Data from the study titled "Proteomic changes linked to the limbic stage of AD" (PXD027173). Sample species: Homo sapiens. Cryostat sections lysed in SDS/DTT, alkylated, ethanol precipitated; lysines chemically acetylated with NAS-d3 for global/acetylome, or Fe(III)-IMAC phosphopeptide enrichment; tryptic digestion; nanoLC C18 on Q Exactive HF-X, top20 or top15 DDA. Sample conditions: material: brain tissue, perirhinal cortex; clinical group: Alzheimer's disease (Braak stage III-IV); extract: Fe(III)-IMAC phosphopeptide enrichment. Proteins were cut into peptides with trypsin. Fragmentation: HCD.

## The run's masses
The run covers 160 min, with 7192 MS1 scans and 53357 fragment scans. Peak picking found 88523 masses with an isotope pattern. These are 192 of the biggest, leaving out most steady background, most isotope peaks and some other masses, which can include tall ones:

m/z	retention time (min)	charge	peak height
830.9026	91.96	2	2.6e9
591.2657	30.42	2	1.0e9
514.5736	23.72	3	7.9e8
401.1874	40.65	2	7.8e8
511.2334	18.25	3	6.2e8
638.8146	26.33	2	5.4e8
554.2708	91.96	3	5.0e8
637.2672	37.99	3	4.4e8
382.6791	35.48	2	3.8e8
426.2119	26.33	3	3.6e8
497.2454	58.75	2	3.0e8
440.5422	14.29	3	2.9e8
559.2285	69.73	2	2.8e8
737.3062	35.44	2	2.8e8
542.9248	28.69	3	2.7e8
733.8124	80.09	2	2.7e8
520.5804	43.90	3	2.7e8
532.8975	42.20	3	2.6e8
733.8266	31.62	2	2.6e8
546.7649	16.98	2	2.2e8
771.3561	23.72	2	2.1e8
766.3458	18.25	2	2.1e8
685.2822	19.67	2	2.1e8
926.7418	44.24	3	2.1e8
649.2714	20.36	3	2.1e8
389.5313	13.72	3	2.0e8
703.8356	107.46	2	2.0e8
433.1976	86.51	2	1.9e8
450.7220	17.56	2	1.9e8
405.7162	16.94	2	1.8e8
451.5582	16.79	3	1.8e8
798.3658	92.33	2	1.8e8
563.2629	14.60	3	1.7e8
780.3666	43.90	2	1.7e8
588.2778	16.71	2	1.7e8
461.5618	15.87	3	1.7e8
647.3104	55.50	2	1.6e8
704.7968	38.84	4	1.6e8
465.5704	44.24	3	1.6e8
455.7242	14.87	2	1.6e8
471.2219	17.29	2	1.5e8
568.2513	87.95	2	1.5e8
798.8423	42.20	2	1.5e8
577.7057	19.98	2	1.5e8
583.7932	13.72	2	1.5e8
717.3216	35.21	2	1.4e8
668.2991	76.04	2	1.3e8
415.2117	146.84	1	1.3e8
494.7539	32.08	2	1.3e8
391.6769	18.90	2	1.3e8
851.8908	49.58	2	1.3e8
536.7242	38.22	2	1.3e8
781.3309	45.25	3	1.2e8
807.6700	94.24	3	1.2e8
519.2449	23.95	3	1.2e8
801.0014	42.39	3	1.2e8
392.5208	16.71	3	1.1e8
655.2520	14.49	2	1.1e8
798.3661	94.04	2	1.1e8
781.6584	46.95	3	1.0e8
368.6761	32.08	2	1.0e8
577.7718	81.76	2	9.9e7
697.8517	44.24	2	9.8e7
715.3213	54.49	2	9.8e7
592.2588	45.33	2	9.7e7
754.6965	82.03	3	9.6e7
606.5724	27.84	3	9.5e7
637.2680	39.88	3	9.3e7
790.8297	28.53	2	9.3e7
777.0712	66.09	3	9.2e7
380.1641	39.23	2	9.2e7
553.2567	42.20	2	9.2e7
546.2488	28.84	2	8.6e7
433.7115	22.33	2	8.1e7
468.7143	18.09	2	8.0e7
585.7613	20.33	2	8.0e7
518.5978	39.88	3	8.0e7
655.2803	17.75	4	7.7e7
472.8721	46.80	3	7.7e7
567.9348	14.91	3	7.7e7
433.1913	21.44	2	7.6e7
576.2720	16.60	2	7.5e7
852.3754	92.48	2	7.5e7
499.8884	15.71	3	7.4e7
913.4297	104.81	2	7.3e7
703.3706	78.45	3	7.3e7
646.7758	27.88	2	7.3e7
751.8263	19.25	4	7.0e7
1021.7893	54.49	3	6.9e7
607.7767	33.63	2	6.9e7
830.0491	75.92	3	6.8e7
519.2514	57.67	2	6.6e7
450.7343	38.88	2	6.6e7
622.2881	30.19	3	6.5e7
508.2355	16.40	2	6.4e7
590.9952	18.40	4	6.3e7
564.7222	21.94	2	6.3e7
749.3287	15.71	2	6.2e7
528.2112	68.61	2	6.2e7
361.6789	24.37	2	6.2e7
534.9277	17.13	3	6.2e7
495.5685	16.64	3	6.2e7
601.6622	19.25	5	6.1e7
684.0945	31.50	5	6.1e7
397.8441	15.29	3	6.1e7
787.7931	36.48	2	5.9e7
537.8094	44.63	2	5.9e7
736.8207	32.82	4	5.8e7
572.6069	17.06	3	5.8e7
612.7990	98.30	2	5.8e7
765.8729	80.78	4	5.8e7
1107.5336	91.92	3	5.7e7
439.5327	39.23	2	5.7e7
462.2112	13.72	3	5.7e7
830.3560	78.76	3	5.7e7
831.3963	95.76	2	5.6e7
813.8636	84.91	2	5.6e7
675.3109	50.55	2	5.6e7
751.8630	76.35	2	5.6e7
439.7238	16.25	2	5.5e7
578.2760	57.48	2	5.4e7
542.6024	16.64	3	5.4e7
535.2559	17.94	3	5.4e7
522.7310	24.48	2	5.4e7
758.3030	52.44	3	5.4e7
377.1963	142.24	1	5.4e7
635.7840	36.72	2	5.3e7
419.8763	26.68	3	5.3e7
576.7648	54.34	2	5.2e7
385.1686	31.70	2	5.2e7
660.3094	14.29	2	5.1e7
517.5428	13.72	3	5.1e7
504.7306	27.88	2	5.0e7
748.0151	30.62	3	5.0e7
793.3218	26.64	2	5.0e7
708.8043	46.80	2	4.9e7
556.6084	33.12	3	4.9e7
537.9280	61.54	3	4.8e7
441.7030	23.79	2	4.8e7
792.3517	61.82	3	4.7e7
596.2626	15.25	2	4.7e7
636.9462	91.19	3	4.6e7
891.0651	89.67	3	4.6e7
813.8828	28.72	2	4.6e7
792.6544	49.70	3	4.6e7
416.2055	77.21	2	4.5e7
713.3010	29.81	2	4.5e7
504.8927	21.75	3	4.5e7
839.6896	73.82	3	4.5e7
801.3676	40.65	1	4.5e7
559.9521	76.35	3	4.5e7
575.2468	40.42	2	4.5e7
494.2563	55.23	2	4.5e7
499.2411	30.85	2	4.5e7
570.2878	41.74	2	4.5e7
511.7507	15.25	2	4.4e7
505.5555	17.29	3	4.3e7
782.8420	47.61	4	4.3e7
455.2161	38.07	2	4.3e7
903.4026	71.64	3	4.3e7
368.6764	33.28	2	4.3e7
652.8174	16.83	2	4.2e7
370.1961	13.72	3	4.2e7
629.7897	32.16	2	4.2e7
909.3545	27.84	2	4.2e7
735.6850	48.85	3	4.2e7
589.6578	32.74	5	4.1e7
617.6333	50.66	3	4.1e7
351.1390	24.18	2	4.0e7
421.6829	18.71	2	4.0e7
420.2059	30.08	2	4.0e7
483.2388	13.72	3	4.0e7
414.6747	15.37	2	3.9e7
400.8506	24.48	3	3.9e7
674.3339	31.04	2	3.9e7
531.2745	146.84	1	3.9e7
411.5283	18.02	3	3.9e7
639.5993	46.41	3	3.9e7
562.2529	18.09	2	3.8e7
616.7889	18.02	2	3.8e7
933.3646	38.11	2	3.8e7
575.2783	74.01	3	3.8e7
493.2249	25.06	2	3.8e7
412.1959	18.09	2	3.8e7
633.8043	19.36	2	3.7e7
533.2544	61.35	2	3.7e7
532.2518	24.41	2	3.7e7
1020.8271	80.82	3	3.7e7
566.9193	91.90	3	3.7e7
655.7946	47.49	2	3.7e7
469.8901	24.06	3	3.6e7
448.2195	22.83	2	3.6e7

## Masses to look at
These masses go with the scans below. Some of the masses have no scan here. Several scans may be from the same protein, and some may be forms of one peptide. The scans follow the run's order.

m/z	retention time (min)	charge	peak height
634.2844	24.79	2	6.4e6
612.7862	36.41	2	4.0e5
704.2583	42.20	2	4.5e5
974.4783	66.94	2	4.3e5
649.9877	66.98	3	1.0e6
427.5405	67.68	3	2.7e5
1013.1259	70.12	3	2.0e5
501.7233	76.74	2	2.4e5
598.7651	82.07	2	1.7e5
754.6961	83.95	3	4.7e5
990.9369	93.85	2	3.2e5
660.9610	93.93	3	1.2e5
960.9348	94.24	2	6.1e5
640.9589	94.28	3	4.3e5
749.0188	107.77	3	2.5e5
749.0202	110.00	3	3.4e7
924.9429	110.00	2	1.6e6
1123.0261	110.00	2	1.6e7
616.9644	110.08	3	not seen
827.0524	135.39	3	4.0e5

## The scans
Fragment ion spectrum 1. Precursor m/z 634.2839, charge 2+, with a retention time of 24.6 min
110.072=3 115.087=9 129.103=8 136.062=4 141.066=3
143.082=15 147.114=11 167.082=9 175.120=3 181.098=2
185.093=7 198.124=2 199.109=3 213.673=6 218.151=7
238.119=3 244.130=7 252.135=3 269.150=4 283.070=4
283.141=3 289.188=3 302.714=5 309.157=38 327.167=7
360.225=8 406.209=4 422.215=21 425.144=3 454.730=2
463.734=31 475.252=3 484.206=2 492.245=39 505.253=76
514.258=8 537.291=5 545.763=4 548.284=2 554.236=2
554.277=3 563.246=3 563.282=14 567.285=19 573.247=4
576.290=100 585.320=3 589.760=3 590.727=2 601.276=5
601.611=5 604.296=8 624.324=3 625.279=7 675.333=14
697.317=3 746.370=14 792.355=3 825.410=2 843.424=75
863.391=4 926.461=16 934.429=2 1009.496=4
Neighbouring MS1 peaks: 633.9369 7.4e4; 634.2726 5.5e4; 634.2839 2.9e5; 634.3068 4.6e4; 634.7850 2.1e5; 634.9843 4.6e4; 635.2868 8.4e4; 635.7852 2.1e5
Best match: AATT(+79.97)PAAEDAAAK
How sure: 99%
From: Neuromodulin (GAP43, P17677)
Interpreted peaks: 843.424: y9, 463.734: y10-H3PO4^2, 422.215: y9^2, 926.461: y10-H3PO4, 143.082: b2, 675.333: y7, 746.370: y8, 147.114: y1, 115.087: a2, 360.225: y4, 129.103: y1-H2O, 604.296: y6, 514.258: y11-H3PO4^2, 625.279: p-H2O^2, 218.151: y2, 244.130: b3, 327.167: b4-H3PO4, 475.252: y5, 425.144: b4, 563.246: y11^2, 289.188: y3, 589.760: y12-H2O^2, 484.206: internal-PAAED, 554.236: y11-H2O^2, 825.410: y9-H2O

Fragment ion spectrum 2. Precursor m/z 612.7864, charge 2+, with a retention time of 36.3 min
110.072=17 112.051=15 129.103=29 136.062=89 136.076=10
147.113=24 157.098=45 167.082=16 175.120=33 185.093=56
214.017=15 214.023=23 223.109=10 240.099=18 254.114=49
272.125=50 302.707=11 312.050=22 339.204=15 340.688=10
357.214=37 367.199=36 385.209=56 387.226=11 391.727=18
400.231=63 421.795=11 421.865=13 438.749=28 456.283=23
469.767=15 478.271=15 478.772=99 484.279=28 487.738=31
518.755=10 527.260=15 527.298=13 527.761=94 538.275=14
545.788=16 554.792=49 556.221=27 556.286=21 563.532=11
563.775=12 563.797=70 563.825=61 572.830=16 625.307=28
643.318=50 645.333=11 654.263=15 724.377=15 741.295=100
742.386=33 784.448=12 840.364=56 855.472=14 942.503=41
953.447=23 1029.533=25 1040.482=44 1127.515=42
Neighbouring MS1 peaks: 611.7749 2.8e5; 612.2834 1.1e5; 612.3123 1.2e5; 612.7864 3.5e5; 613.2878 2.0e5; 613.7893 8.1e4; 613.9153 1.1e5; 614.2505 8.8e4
Best match: PSSLVSSS(+79.97)PQR
How sure: 85%
Runners-up: PSSLVSS(+79.97)SPQR (15%)
From: TBC1 domain family member 9 (TBC1D9, Q6ZT07)
Interpreted peaks (first sequence): 741.295: y6, 563.797: p-H3PO4^2, 400.231: y3, 385.209: b4, 840.364: y7, 185.093: b2, 272.125: b3, 643.318: y6-H3PO4, 254.114: b3-H2O, 157.098: a2, 1040.482: y9, 1127.515: y10, 942.503: y9-H3PO4, 357.214: a4, 367.199: b4-H2O, 175.120: y1, 742.386: y7-H3PO4, 484.279: b5, 1029.533: y10-H3PO4, 456.283: a5, 953.447: y8, 556.286: y5-H3PO4, 167.082: b2-H2O, 654.263: y5, 855.472: y8-H3PO4, 387.226: internal-SSLV

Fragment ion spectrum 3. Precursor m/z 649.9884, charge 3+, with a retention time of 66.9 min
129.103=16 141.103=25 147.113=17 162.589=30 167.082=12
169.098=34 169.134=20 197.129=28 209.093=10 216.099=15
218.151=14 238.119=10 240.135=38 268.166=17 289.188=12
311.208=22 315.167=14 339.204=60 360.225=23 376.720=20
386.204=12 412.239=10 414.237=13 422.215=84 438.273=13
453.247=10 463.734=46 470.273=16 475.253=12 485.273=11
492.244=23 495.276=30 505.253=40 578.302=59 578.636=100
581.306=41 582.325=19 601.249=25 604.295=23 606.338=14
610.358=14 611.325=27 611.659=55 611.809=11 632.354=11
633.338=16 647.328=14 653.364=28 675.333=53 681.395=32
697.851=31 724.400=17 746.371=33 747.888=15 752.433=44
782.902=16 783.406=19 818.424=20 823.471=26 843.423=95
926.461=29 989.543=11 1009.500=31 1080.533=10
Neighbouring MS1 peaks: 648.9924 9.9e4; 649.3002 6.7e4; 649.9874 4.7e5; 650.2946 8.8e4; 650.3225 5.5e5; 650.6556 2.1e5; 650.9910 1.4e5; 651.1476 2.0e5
Against scan 1, the neutral mass is about 680.39 Da heavier. Shared peaks include that scan's y3, y4, y5, y6, y7, y8, y9 and y9^2. Shifted by that mass: that scan's b2 to 823.471 (b10 here).
Best match: VPAAVTAAAATT(+79.97)PAAEDAAAK
How sure: 95%
From: Neuromodulin (GAP43, P17677)
Interpreted peaks: 843.423: y9, 422.215: y9^2, 339.204: b4, 675.333: y7, 463.734: y10-H3PO4^2, 752.433: b9, 240.135: internal-PAA, 169.098: internal-PA, 746.371: y8, 681.395: b8, 926.461: y10-H3PO4, 197.129: b2, 823.471: b10, 141.103: internal-PA-CO, 604.295: y6, 360.225: y4, 311.208: a4, 169.134: a2, 147.113: y1, 268.166: b3, 129.103: y1-H2O, 315.167: internal-TAAA, 218.151: y2, 610.358: b7, 438.273: b5, 289.188: y3, 475.253: y5

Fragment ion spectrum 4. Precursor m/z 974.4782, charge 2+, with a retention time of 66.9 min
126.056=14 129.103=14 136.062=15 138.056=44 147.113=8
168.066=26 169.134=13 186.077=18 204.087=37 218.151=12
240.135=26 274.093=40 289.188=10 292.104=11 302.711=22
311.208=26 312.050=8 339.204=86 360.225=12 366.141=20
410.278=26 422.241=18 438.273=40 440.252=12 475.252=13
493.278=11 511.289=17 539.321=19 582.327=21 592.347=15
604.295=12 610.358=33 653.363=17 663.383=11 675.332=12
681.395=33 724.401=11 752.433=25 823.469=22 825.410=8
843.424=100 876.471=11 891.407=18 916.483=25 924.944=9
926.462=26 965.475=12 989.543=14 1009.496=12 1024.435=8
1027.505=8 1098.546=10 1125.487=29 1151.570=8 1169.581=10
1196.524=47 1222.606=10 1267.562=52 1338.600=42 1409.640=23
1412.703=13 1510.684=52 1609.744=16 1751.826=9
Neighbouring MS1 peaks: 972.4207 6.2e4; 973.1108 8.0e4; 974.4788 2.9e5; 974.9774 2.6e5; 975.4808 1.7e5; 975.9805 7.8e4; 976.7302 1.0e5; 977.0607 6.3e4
Same neutral mass as scan 3, in a different charge state and at about the same time. Recurring here: that scan's y1, y2, y3, y4, y5, y6, y7 and y9.
Best match: VPAAVTAAAATT(+79.97)PAAEDAAAK
How sure: 99%
From: Neuromodulin (GAP43, P17677)
Interpreted peaks: 843.424: y9, 339.204: b4, 1267.562: y13, 1510.684: y16, 1196.524: y12, 1338.600: y14, 438.273: b5, 610.358: b7, 681.395: b8, 1125.487: y11, 926.462: y10-H3PO4, 311.208: a4, 240.135: internal-PAA, 410.278: a5, 752.433: b9, 1409.640: y15, 823.469: b10, 539.321: b6, 511.289: internal-PAAVTA, 1609.744: y17, 592.347: b7-H2O, 129.103: y1-H2O, 1412.703: y16-H3PO4, 475.252: y5, 169.134: a2, 360.225: y4, 218.151: y2, 604.295: y6, 440.252: internal-PAAVT, 965.475: p-H2O^2, 675.332: y7, 663.383: b8-H2O, 1169.581: y13-H3PO4, 1098.546: y12-H3PO4, 289.188: y3, 1751.826: y19, 924.944: y20^2, 147.113: y1, 825.410: y9-H2O, 1027.505: y11-H3PO4, 1024.435: y10

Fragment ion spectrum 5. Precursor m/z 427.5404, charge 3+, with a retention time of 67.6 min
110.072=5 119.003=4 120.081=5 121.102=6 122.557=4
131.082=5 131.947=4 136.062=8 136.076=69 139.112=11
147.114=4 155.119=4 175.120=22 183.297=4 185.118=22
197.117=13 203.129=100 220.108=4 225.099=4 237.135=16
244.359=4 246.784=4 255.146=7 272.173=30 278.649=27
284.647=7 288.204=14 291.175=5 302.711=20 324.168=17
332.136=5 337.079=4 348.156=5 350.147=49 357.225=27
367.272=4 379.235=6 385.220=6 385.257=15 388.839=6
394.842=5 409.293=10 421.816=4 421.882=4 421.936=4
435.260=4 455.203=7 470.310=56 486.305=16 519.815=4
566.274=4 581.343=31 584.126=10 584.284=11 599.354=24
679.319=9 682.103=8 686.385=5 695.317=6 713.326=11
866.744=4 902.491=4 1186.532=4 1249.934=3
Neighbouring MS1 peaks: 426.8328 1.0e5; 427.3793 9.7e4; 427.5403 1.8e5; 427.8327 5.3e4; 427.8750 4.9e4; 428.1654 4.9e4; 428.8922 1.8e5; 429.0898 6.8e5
Best match: VHSPYEIS(+79.97)IR
How sure: 99%
From: Synaptosomal-associated protein 47 (SNAP47, Q5SQN1)
Interpreted peaks: 136.076: Y immonium, 470.310: y4-H3PO4, 357.225: y3-H3PO4, 599.354: y5-H3PO4, 175.120: y1, 324.168: b3, 237.135: b2, 288.204: y2, 713.326: b6, 584.284: b5, 679.319: y5-H2O, 284.647: y4^2, 455.203: y3, 695.317: b6-H2O, 110.072: H immonium, 348.156: internal-SPY, 566.274: b5-H2O

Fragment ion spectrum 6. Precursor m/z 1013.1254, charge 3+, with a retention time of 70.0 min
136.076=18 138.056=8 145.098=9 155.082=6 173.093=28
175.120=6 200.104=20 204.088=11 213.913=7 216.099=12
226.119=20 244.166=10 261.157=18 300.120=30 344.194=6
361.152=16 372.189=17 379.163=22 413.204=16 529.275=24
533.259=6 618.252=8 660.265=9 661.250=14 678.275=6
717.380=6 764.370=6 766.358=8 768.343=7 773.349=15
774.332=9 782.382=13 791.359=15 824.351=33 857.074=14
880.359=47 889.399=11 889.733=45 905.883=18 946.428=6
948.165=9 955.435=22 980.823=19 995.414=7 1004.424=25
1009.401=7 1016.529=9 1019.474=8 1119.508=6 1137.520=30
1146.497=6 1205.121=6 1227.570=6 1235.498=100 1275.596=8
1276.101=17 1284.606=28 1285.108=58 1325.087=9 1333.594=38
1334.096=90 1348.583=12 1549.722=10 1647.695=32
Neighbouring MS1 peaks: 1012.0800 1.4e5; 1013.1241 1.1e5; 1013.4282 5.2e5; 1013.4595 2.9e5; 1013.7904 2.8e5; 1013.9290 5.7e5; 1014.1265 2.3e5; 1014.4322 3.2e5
Best match: ATAQPPTETGESS(+79.97)QAEENIEAVDETKPK
How sure: 20%
Runners-up: ATAQPPTETGES(+79.97)SQAEENIEAVDETKPK (15%); ATAQPPT(+79.97)ETGESSQAEENIEAVDETKPK (10%); ATAQPPTET(+79.97)GESSQAEENIEAVDETKPK (10%); none of these (45%)
From: Neuromodulin (GAP43, P17677), if the peptide is right
Interpreted peaks (first sequence): 1334.096: y24^2 13C, 1285.108: y24-H3PO4^2 13C, 1333.594: y24^2, 173.093: b2, 1284.606: y24-H3PO4^2, 226.119: b3-H2O, 372.189: b4, 244.166: y2, 145.098: a2, 1016.529: y9, 1325.087: y24-NH3^2, 717.380: y6, 155.082: b2-H2O, 344.194: a4

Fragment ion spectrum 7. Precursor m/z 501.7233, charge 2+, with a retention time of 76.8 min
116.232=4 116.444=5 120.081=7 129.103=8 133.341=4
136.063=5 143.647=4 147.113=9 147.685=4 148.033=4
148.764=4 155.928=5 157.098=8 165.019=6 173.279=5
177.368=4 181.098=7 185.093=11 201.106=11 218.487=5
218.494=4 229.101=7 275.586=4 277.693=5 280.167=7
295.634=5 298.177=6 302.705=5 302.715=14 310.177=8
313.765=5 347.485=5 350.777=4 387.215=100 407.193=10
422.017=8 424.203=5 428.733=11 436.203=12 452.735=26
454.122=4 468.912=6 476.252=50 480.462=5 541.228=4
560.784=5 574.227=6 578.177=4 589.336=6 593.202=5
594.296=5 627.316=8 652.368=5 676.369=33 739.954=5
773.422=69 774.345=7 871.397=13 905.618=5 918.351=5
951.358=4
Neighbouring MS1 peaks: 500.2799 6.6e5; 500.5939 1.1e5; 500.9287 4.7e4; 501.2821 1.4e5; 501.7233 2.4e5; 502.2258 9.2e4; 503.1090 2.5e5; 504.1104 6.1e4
Best match: MPSLPS(+79.97)YK
How sure: 99%
From: Transketolase (TKT, P29401)
Interpreted peaks: 387.215: y7-H3PO4^2, 773.422: y7-H3PO4, 476.252: y4-H3PO4, 676.369: y6-H3PO4, 452.735: p-H3PO4^2, 871.397: y7, 436.203: y7^2, 201.106: a2, 185.093: internal-PS, 147.113: y1, 129.103: y1-H2O, 310.177: y2, 157.098: internal-PS-CO, 229.101: b2, 280.167: internal-PSL-H2O, 774.345: y6, 574.227: y4, 298.177: internal-PSL, 589.336: y5-H3PO4

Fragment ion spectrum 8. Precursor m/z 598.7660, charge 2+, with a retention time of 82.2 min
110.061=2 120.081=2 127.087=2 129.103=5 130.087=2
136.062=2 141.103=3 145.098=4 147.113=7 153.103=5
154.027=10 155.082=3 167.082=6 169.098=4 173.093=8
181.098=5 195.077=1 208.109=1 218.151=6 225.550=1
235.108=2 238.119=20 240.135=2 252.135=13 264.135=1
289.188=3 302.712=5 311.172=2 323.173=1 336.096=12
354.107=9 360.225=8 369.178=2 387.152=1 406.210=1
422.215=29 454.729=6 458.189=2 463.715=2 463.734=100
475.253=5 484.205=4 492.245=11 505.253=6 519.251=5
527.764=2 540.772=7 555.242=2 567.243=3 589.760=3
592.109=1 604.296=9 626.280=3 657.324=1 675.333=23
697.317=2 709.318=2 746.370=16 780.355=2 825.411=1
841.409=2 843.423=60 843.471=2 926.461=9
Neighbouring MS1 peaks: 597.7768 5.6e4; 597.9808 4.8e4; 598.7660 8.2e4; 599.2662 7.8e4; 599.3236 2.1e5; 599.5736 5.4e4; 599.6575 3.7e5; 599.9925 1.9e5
Relative to scan 1, this peptide measures about 71.04 Da lighter. Shared peaks include that scan's y3, y4, y5, y6, y7, y8, y9 and y9^2. Moved by the same mass: that scan's b3 to 173.093 (b2 here), b4 to 354.107 (b3 here).
Best match: ATT(+79.97)PAAEDAAAK
How sure: 99%
From: Neuromodulin (GAP43, P17677)
Interpreted peaks: 463.734: y10-H3PO4^2, 843.423: y9, 422.215: y9^2, 675.333: y7, 746.370: y8, 336.096: b3-H2O, 604.296: y6, 926.461: y10-H3PO4, 354.107: b3, 360.225: y4, 173.093: b2, 147.113: y1, 218.151: y2, 129.103: y1-H2O, 475.253: y5, 145.098: a2, 484.205: internal-PAAED, 169.098: internal-PA, 289.188: y3, 155.082: b2-H2O, 589.760: p-H2O^2, 141.103: internal-PA-CO, 240.135: internal-PAA, 555.242: internal-PAAEDA, 369.178: internal-PAAE, 130.087: y1-NH3, 387.152: internal-AAED, 825.411: y9-H2O, 657.324: y7-H2O

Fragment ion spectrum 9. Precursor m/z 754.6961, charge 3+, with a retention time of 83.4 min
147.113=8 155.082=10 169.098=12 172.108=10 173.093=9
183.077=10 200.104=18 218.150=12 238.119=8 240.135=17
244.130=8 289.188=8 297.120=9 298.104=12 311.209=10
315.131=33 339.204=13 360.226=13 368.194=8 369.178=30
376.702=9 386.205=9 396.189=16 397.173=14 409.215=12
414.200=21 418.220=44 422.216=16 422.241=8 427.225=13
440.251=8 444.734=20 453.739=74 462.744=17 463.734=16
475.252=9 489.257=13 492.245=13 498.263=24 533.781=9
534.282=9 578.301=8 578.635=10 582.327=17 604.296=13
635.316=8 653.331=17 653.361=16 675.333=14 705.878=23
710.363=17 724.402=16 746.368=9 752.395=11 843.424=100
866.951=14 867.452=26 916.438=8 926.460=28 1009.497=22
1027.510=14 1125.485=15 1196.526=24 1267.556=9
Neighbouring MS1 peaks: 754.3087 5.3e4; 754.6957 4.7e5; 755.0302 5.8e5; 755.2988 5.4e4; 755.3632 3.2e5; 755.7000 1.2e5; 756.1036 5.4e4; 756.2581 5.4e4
Relative to scan 3, this peptide measures about 314.12 Da heavier. Recurring here: scan 3's y3, y4, y5, y6, y7, y8, y9 and y9^2. Moved by the same mass: scan 3's b4 to 653.331 (b7 here), b5 to 752.395 (b8 here).
Best match: QADVPAAVTAAAATT(+79.97)PAAEDAAAK
How sure: 98%
From: Neuromodulin (GAP43, P17677)
Interpreted peaks: 843.424: y9, 315.131: b3, 369.178: internal-PAAE, 926.460: y10-H3PO4, 1196.526: y12, 414.200: b4, 200.104: b2, 240.135: internal-PAA, 653.331: b7, 396.189: b4-H2O, 422.216: y9^2, 463.734: y10-H3PO4^2, 724.402: a8, 1125.485: y11, 675.333: y7, 397.173: b4-NH3, 1027.510: y11-H3PO4, 604.296: y6, 360.226: y4, 339.204: internal-VPAA, 169.098: internal-PA, 218.150: y2, 298.104: b3-NH3, 752.395: b8, 183.077: b2-NH3, 172.108: a2, 155.082: internal-TA-H2O, 386.205: a4, 1267.556: y13, 173.093: internal-TA, 297.120: b3-H2O, 746.368: y8, 475.252: y5, 635.316: b7-H2O, 440.251: internal-PAAVT, 147.113: y1, 244.130: internal-TAA, 289.188: y3, 916.438: y20-NH3^2

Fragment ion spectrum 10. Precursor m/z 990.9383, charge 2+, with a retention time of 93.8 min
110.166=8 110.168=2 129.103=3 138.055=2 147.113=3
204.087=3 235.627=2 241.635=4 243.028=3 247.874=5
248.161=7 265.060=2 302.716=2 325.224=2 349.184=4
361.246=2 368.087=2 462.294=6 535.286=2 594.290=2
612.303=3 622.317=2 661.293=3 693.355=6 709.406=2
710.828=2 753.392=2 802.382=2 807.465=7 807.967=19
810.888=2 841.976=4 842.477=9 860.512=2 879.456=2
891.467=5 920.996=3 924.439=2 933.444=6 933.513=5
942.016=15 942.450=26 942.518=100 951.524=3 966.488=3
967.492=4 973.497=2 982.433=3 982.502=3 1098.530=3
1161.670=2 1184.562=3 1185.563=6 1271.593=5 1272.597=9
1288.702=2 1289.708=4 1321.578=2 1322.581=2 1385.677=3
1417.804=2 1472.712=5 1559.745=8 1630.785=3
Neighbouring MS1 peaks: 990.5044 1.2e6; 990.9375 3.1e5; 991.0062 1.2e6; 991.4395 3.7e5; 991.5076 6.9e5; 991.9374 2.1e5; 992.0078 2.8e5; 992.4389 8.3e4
Best match: S(+79.97)PSASSLSSMSSVASSVSSR
How sure: 85%
Runners-up: none of these (15%)
From: CAP-Gly domain-containing linker protein 1 (CLIP1, P30622)
Interpreted peaks: 693.355: y7, 1271.593: y13, 349.184: y3, 1184.562: y12, 612.303: b7-H3PO4, 966.488: y10, 622.317: y6, 879.456: y9, 265.060: b2, 535.286: y5

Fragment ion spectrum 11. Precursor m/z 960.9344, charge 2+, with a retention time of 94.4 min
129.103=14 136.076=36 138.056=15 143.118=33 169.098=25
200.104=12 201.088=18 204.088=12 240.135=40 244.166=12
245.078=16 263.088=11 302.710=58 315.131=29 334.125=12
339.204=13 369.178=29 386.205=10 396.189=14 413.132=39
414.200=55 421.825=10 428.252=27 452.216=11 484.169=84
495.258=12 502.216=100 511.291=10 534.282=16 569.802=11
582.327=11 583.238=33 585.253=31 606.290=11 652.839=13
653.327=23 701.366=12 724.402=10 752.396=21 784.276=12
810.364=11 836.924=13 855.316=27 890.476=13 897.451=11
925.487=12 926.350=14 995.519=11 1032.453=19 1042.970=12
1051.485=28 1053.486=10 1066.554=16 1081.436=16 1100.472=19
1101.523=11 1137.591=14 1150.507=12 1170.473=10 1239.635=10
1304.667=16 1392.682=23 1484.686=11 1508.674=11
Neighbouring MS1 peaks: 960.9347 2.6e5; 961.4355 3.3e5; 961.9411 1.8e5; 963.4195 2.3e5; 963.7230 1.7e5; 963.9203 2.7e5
Against scan 9, the neutral mass is about 341.21 Da lighter. Shared peaks include that scan's b2, b3, b4, b7 and b8. Shifted by that mass: that scan's y6 to 263.088 (y2 here), y7 to 334.125 (y3 here), y9 to 502.216 (y5 here), y11 to 784.276 (y7 here), y12 to 855.316 (y8 here).
Best match: QADVPAAVTAAAATT(+79.97)PAAED
How sure: 90%
Runners-up: QADVPAAVTAAAAT(+79.97)TPAAED (10%)
From: Neuromodulin (GAP43, P17677)
Interpreted peaks (first sequence): 502.216: y5, 414.200: b4, 240.135: internal-PAA, 585.253: y6-H3PO4, 315.131: b3, 369.178: internal-PAAE, 855.316: y8, 653.327: b7, 752.396: b8, 245.078: y2-H2O, 1066.554: b12, 1137.591: b13, 926.350: y9, 396.189: b4-H2O, 339.204: internal-VPAA, 334.125: y3, 200.104: b2, 784.276: y7, 263.088: y2, 995.519: b11, 724.402: a8, 511.291: internal-PAAVTA, 386.205: a4

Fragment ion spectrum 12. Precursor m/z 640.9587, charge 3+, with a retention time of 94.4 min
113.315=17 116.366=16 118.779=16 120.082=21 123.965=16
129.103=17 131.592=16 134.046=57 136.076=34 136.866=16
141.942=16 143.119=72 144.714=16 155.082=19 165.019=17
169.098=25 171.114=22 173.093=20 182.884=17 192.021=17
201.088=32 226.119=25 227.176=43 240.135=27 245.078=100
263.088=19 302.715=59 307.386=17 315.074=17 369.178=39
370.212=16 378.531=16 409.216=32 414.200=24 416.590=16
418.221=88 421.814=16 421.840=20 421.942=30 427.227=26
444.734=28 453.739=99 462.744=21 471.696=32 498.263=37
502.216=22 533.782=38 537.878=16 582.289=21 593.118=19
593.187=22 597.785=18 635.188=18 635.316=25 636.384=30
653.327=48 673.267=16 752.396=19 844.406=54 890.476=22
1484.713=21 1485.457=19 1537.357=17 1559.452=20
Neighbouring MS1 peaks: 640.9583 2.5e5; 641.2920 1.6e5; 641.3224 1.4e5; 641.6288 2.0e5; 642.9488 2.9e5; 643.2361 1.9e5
Same neutral mass as scan 11, in a different charge state and at about the same time. The peaks in common include that scan's b4, b7, b8, y2 and y5.
Best match: QADVPAAVTAAAATT(+79.97)PAAED
How sure: 60%
Runners-up: QADVPAAVTAAAAT(+79.97)TPAAED (25%); none of these (15%)
From: Neuromodulin (GAP43, P17677)
Interpreted peaks (first sequence): 245.078: y2-H2O, 134.046: y1, 653.327: b7, 635.316: b7-H2O, 414.200: b4, 502.216: y5, 582.289: b6, 263.088: y2, 752.396: b8

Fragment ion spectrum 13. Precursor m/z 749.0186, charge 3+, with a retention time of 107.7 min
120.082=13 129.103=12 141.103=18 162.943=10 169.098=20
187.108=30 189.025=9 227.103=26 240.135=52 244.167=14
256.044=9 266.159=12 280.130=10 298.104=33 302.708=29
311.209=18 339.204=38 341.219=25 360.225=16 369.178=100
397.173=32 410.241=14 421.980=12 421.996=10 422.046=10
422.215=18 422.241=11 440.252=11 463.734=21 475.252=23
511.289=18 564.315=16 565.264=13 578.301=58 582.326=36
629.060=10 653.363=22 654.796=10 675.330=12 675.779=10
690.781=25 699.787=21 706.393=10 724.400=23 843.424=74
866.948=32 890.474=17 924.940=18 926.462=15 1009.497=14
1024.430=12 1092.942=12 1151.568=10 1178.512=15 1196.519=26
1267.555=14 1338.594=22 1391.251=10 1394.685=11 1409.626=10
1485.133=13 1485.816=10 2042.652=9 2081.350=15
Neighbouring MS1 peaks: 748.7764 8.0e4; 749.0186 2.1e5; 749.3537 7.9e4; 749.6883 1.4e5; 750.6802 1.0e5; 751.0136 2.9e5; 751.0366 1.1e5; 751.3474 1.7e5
Compared with scan 9, the neutral mass is about 17.03 Da lighter. Shared peaks include that scan's y4, y5, y7, y9, y9^2, y12 and y13. Shifted by that mass: that scan's b3 to 298.104, b4 to 397.173.
Best match: (-17.03)-QADVPAAVTAAAATT(+79.97)PAAEDAAAK
How sure: 99%
From: Neuromodulin (GAP43, P17677)
Interpreted peaks: 369.178: a4, 843.424: y9, 240.135: internal-PAA, 339.204: internal-VPAA, 298.104: b3, 397.173: b4, 1196.519: y12, 475.252: y5, 1338.594: y14, 463.734: y10-H3PO4^2, 924.940: y20^2, 511.289: internal-PAAVTA, 422.215: y9^2, 360.225: y4, 926.462: y10-H3PO4, 1178.512: y12-H2O, 1267.555: y13, 565.264: b6, 675.330: y7, 129.103: y1-H2O, 1024.430: y10, 440.252: internal-PAAVT, 1409.626: y15

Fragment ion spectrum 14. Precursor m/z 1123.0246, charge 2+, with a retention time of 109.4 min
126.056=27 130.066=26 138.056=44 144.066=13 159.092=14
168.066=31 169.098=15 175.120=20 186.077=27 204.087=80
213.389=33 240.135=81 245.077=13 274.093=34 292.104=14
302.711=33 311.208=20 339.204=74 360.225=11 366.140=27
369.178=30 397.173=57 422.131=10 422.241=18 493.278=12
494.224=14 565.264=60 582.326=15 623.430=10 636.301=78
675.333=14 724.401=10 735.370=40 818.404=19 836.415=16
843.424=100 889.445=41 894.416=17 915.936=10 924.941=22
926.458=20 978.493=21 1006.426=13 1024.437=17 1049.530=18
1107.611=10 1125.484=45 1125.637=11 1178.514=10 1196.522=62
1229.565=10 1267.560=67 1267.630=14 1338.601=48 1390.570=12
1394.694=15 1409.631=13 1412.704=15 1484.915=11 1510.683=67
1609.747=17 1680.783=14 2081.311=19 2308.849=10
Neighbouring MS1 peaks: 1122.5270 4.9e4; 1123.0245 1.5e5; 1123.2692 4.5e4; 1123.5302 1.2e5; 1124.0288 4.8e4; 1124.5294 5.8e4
Same neutral mass as scan 13, at another charge, but 2 min later. The peaks in common include that scan's y7, y9, y10, y12, y13, y14, y15 and y20^2.
Best match: (-17.03)-QADVPAAVTAAAATT(+79.97)PAAEDAAAK
How sure: 99%
From: Neuromodulin (GAP43, P17677)
Interpreted peaks: 843.424: y9, 240.135: internal-PAA, 636.301: b7, 339.204: internal-VPAA, 1267.560: y13, 1510.683: y16, 1196.522: y12, 565.264: b6, 397.173: b4, 1338.601: y14, 1125.484: y11, 889.445: b10-H2O, 735.370: b8, 369.178: a4, 924.941: y20^2, 978.493: b11, 926.458: y10-H3PO4, 818.404: b9-H2O, 1049.530: b12, 1024.437: y10, 1609.747: y17, 836.415: b9, 169.098: internal-PA, 1412.704: y16-H3PO4, 1680.783: y18, 494.224: b5, 675.333: y7, 1409.631: y15, 1006.426: y10-H2O, 245.077: internal-ED, 360.225: y4, 915.936: y20-H2O^2, 1178.514: y12-H2O

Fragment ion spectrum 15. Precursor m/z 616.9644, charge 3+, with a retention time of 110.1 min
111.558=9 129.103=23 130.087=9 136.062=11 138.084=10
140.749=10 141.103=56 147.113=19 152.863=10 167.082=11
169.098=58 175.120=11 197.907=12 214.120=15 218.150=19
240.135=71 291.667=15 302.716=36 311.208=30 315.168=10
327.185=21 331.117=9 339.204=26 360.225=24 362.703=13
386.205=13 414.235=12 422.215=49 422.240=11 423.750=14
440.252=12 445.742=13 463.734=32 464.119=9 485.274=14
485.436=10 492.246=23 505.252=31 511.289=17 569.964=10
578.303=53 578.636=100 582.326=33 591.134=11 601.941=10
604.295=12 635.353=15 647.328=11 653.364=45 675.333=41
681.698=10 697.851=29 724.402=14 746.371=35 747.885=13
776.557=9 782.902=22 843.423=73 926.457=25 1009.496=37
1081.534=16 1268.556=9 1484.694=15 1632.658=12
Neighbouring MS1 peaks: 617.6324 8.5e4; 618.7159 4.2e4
Relative to scan 4, this peptide measures about 99.07 Da lighter. Shared peaks include that scan's y1, y2, y4, y6, y7 and y9. Moved by the same mass: scan 4's b4 to 240.135 (b3 here), b5 to 339.204 (b4 here), b6 to 440.252 (b5 here), b7 to 511.289 (b6 here), b8 to 582.326 (b7 here).
Best match: PAAVTAAAATT(+79.97)PAAEDAAAK
How sure: 98%
From: Neuromodulin (GAP43, P17677)
Interpreted peaks: 843.423: y9, 240.135: b3, 169.098: b2, 141.103: a2, 422.215: y9^2, 653.364: b8, 675.333: y7, 746.371: y8, 582.326: b7, 463.734: y10-H3PO4^2, 311.208: a4, 339.204: b4, 926.457: y10-H3PO4, 360.225: y4, 129.103: y1-H2O, 218.150: y2, 147.113: y1, 511.289: b6, 635.353: b8-H2O, 214.120: internal-AAA, 724.402: b9, 440.252: b5, 604.295: y6, 422.240: b5-H2O, 315.168: internal-TAAA, 130.087: y1-NH3

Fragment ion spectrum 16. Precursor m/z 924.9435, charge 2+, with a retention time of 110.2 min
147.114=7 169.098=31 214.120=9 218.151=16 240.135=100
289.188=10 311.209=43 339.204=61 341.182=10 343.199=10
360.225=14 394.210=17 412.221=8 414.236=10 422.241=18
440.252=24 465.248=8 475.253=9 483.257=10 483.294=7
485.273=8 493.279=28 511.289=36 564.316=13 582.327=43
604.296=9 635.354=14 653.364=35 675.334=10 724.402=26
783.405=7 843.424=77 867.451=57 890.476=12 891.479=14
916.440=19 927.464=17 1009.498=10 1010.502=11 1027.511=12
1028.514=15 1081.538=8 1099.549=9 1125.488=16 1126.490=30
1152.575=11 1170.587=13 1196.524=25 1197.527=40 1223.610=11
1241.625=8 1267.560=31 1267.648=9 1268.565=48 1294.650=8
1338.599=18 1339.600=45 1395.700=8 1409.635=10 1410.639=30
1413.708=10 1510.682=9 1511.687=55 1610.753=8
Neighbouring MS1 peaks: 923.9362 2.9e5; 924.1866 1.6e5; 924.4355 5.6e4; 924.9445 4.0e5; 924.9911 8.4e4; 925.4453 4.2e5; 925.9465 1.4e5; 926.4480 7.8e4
The same neutral mass as scan 15, in a different charge state and at about the same time. Recurring here: scan 15's b8, b9, y1, y2, y4, y6, y7 and y9.
Best match: PAAVTAAAATT(+79.97)PAAEDAAAK
How sure: 80%
Runners-up: PAAVTAAAAT(+79.97)TPAAEDAAAK (20%)
From: Neuromodulin (GAP43, P17677)
Interpreted peaks (first sequence): 240.135: b3, 843.424: y9, 339.204: b4, 582.327: b7, 311.209: a4, 511.289: b6, 653.364: b8, 169.098: b2, 1267.560: y13, 493.279: b6-H2O, 724.402: b9, 1196.524: y12, 440.252: b5, 422.241: b5-H2O, 1338.599: y14, 1125.488: y11, 218.151: y2, 1028.514: y11-H3PO4 13C, 635.354: b8-H2O, 360.225: y4, 564.316: b7-H2O, 1027.511: y11-H3PO4, 343.199: y4-NH3, 289.188: y3, 1409.635: y15, 675.334: y7, 214.120: internal-AAA, 1510.682: y16, 475.253: y5, 604.296: y6, 147.114: y1, 483.294: a6

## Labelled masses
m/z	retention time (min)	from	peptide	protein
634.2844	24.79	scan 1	AATT(+79.97)PAAEDAAAK	GAP43
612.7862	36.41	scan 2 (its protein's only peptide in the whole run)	PSSLVSSS(+79.97)PQR (site uncertain)	TBC1D9 (rests on one peptide)
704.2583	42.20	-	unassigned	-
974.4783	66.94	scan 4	VPAAVTAAAATT(+79.97)PAAEDAAAK	GAP43
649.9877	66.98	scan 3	VPAAVTAAAATT(+79.97)PAAEDAAAK	GAP43
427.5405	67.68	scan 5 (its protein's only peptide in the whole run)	VHSPYEIS(+79.97)IR	SNAP47 (rests on one peptide)
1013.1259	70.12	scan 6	ATAQPPTETGESS(+79.97)QAEENIEAVDETKPK (only a guess)	GAP43, if the peptide is right
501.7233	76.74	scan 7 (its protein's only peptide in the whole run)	MPSLPS(+79.97)YK	TKT (rests on one peptide)
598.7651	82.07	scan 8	ATT(+79.97)PAAEDAAAK	GAP43
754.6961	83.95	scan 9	QADVPAAVTAAAATT(+79.97)PAAEDAAAK	GAP43
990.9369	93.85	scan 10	S(+79.97)PSASSLSSMSSVASSVSSR	CLIP1
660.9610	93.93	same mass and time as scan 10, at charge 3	S(+79.97)PSASSLSSMSSVASSVSSR	CLIP1
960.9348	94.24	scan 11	QADVPAAVTAAAATT(+79.97)PAAED (site uncertain)	GAP43
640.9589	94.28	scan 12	QADVPAAVTAAAATT(+79.97)PAAED (site uncertain)	GAP43
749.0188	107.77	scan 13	(-17.03)-QADVPAAVTAAAATT(+79.97)PAAEDAAAK	GAP43
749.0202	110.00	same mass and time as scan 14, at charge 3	(-17.03)-QADVPAAVTAAAATT(+79.97)PAAEDAAAK	GAP43
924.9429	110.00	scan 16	PAAVTAAAATT(+79.97)PAAEDAAAK (site uncertain)	GAP43
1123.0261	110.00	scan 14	(-17.03)-QADVPAAVTAAAATT(+79.97)PAAEDAAAK	GAP43
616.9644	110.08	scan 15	PAAVTAAAATT(+79.97)PAAEDAAAK	GAP43
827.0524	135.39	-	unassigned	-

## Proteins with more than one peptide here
- Scans 1, 3, 4, 8, 9, 11, 12, 13, 14, 15 and 16: 6 peptides of Neuromodulin (GAP43, P17677). These scans cover residues 167-190 of its 238 residues. Scan 6 may belong here too.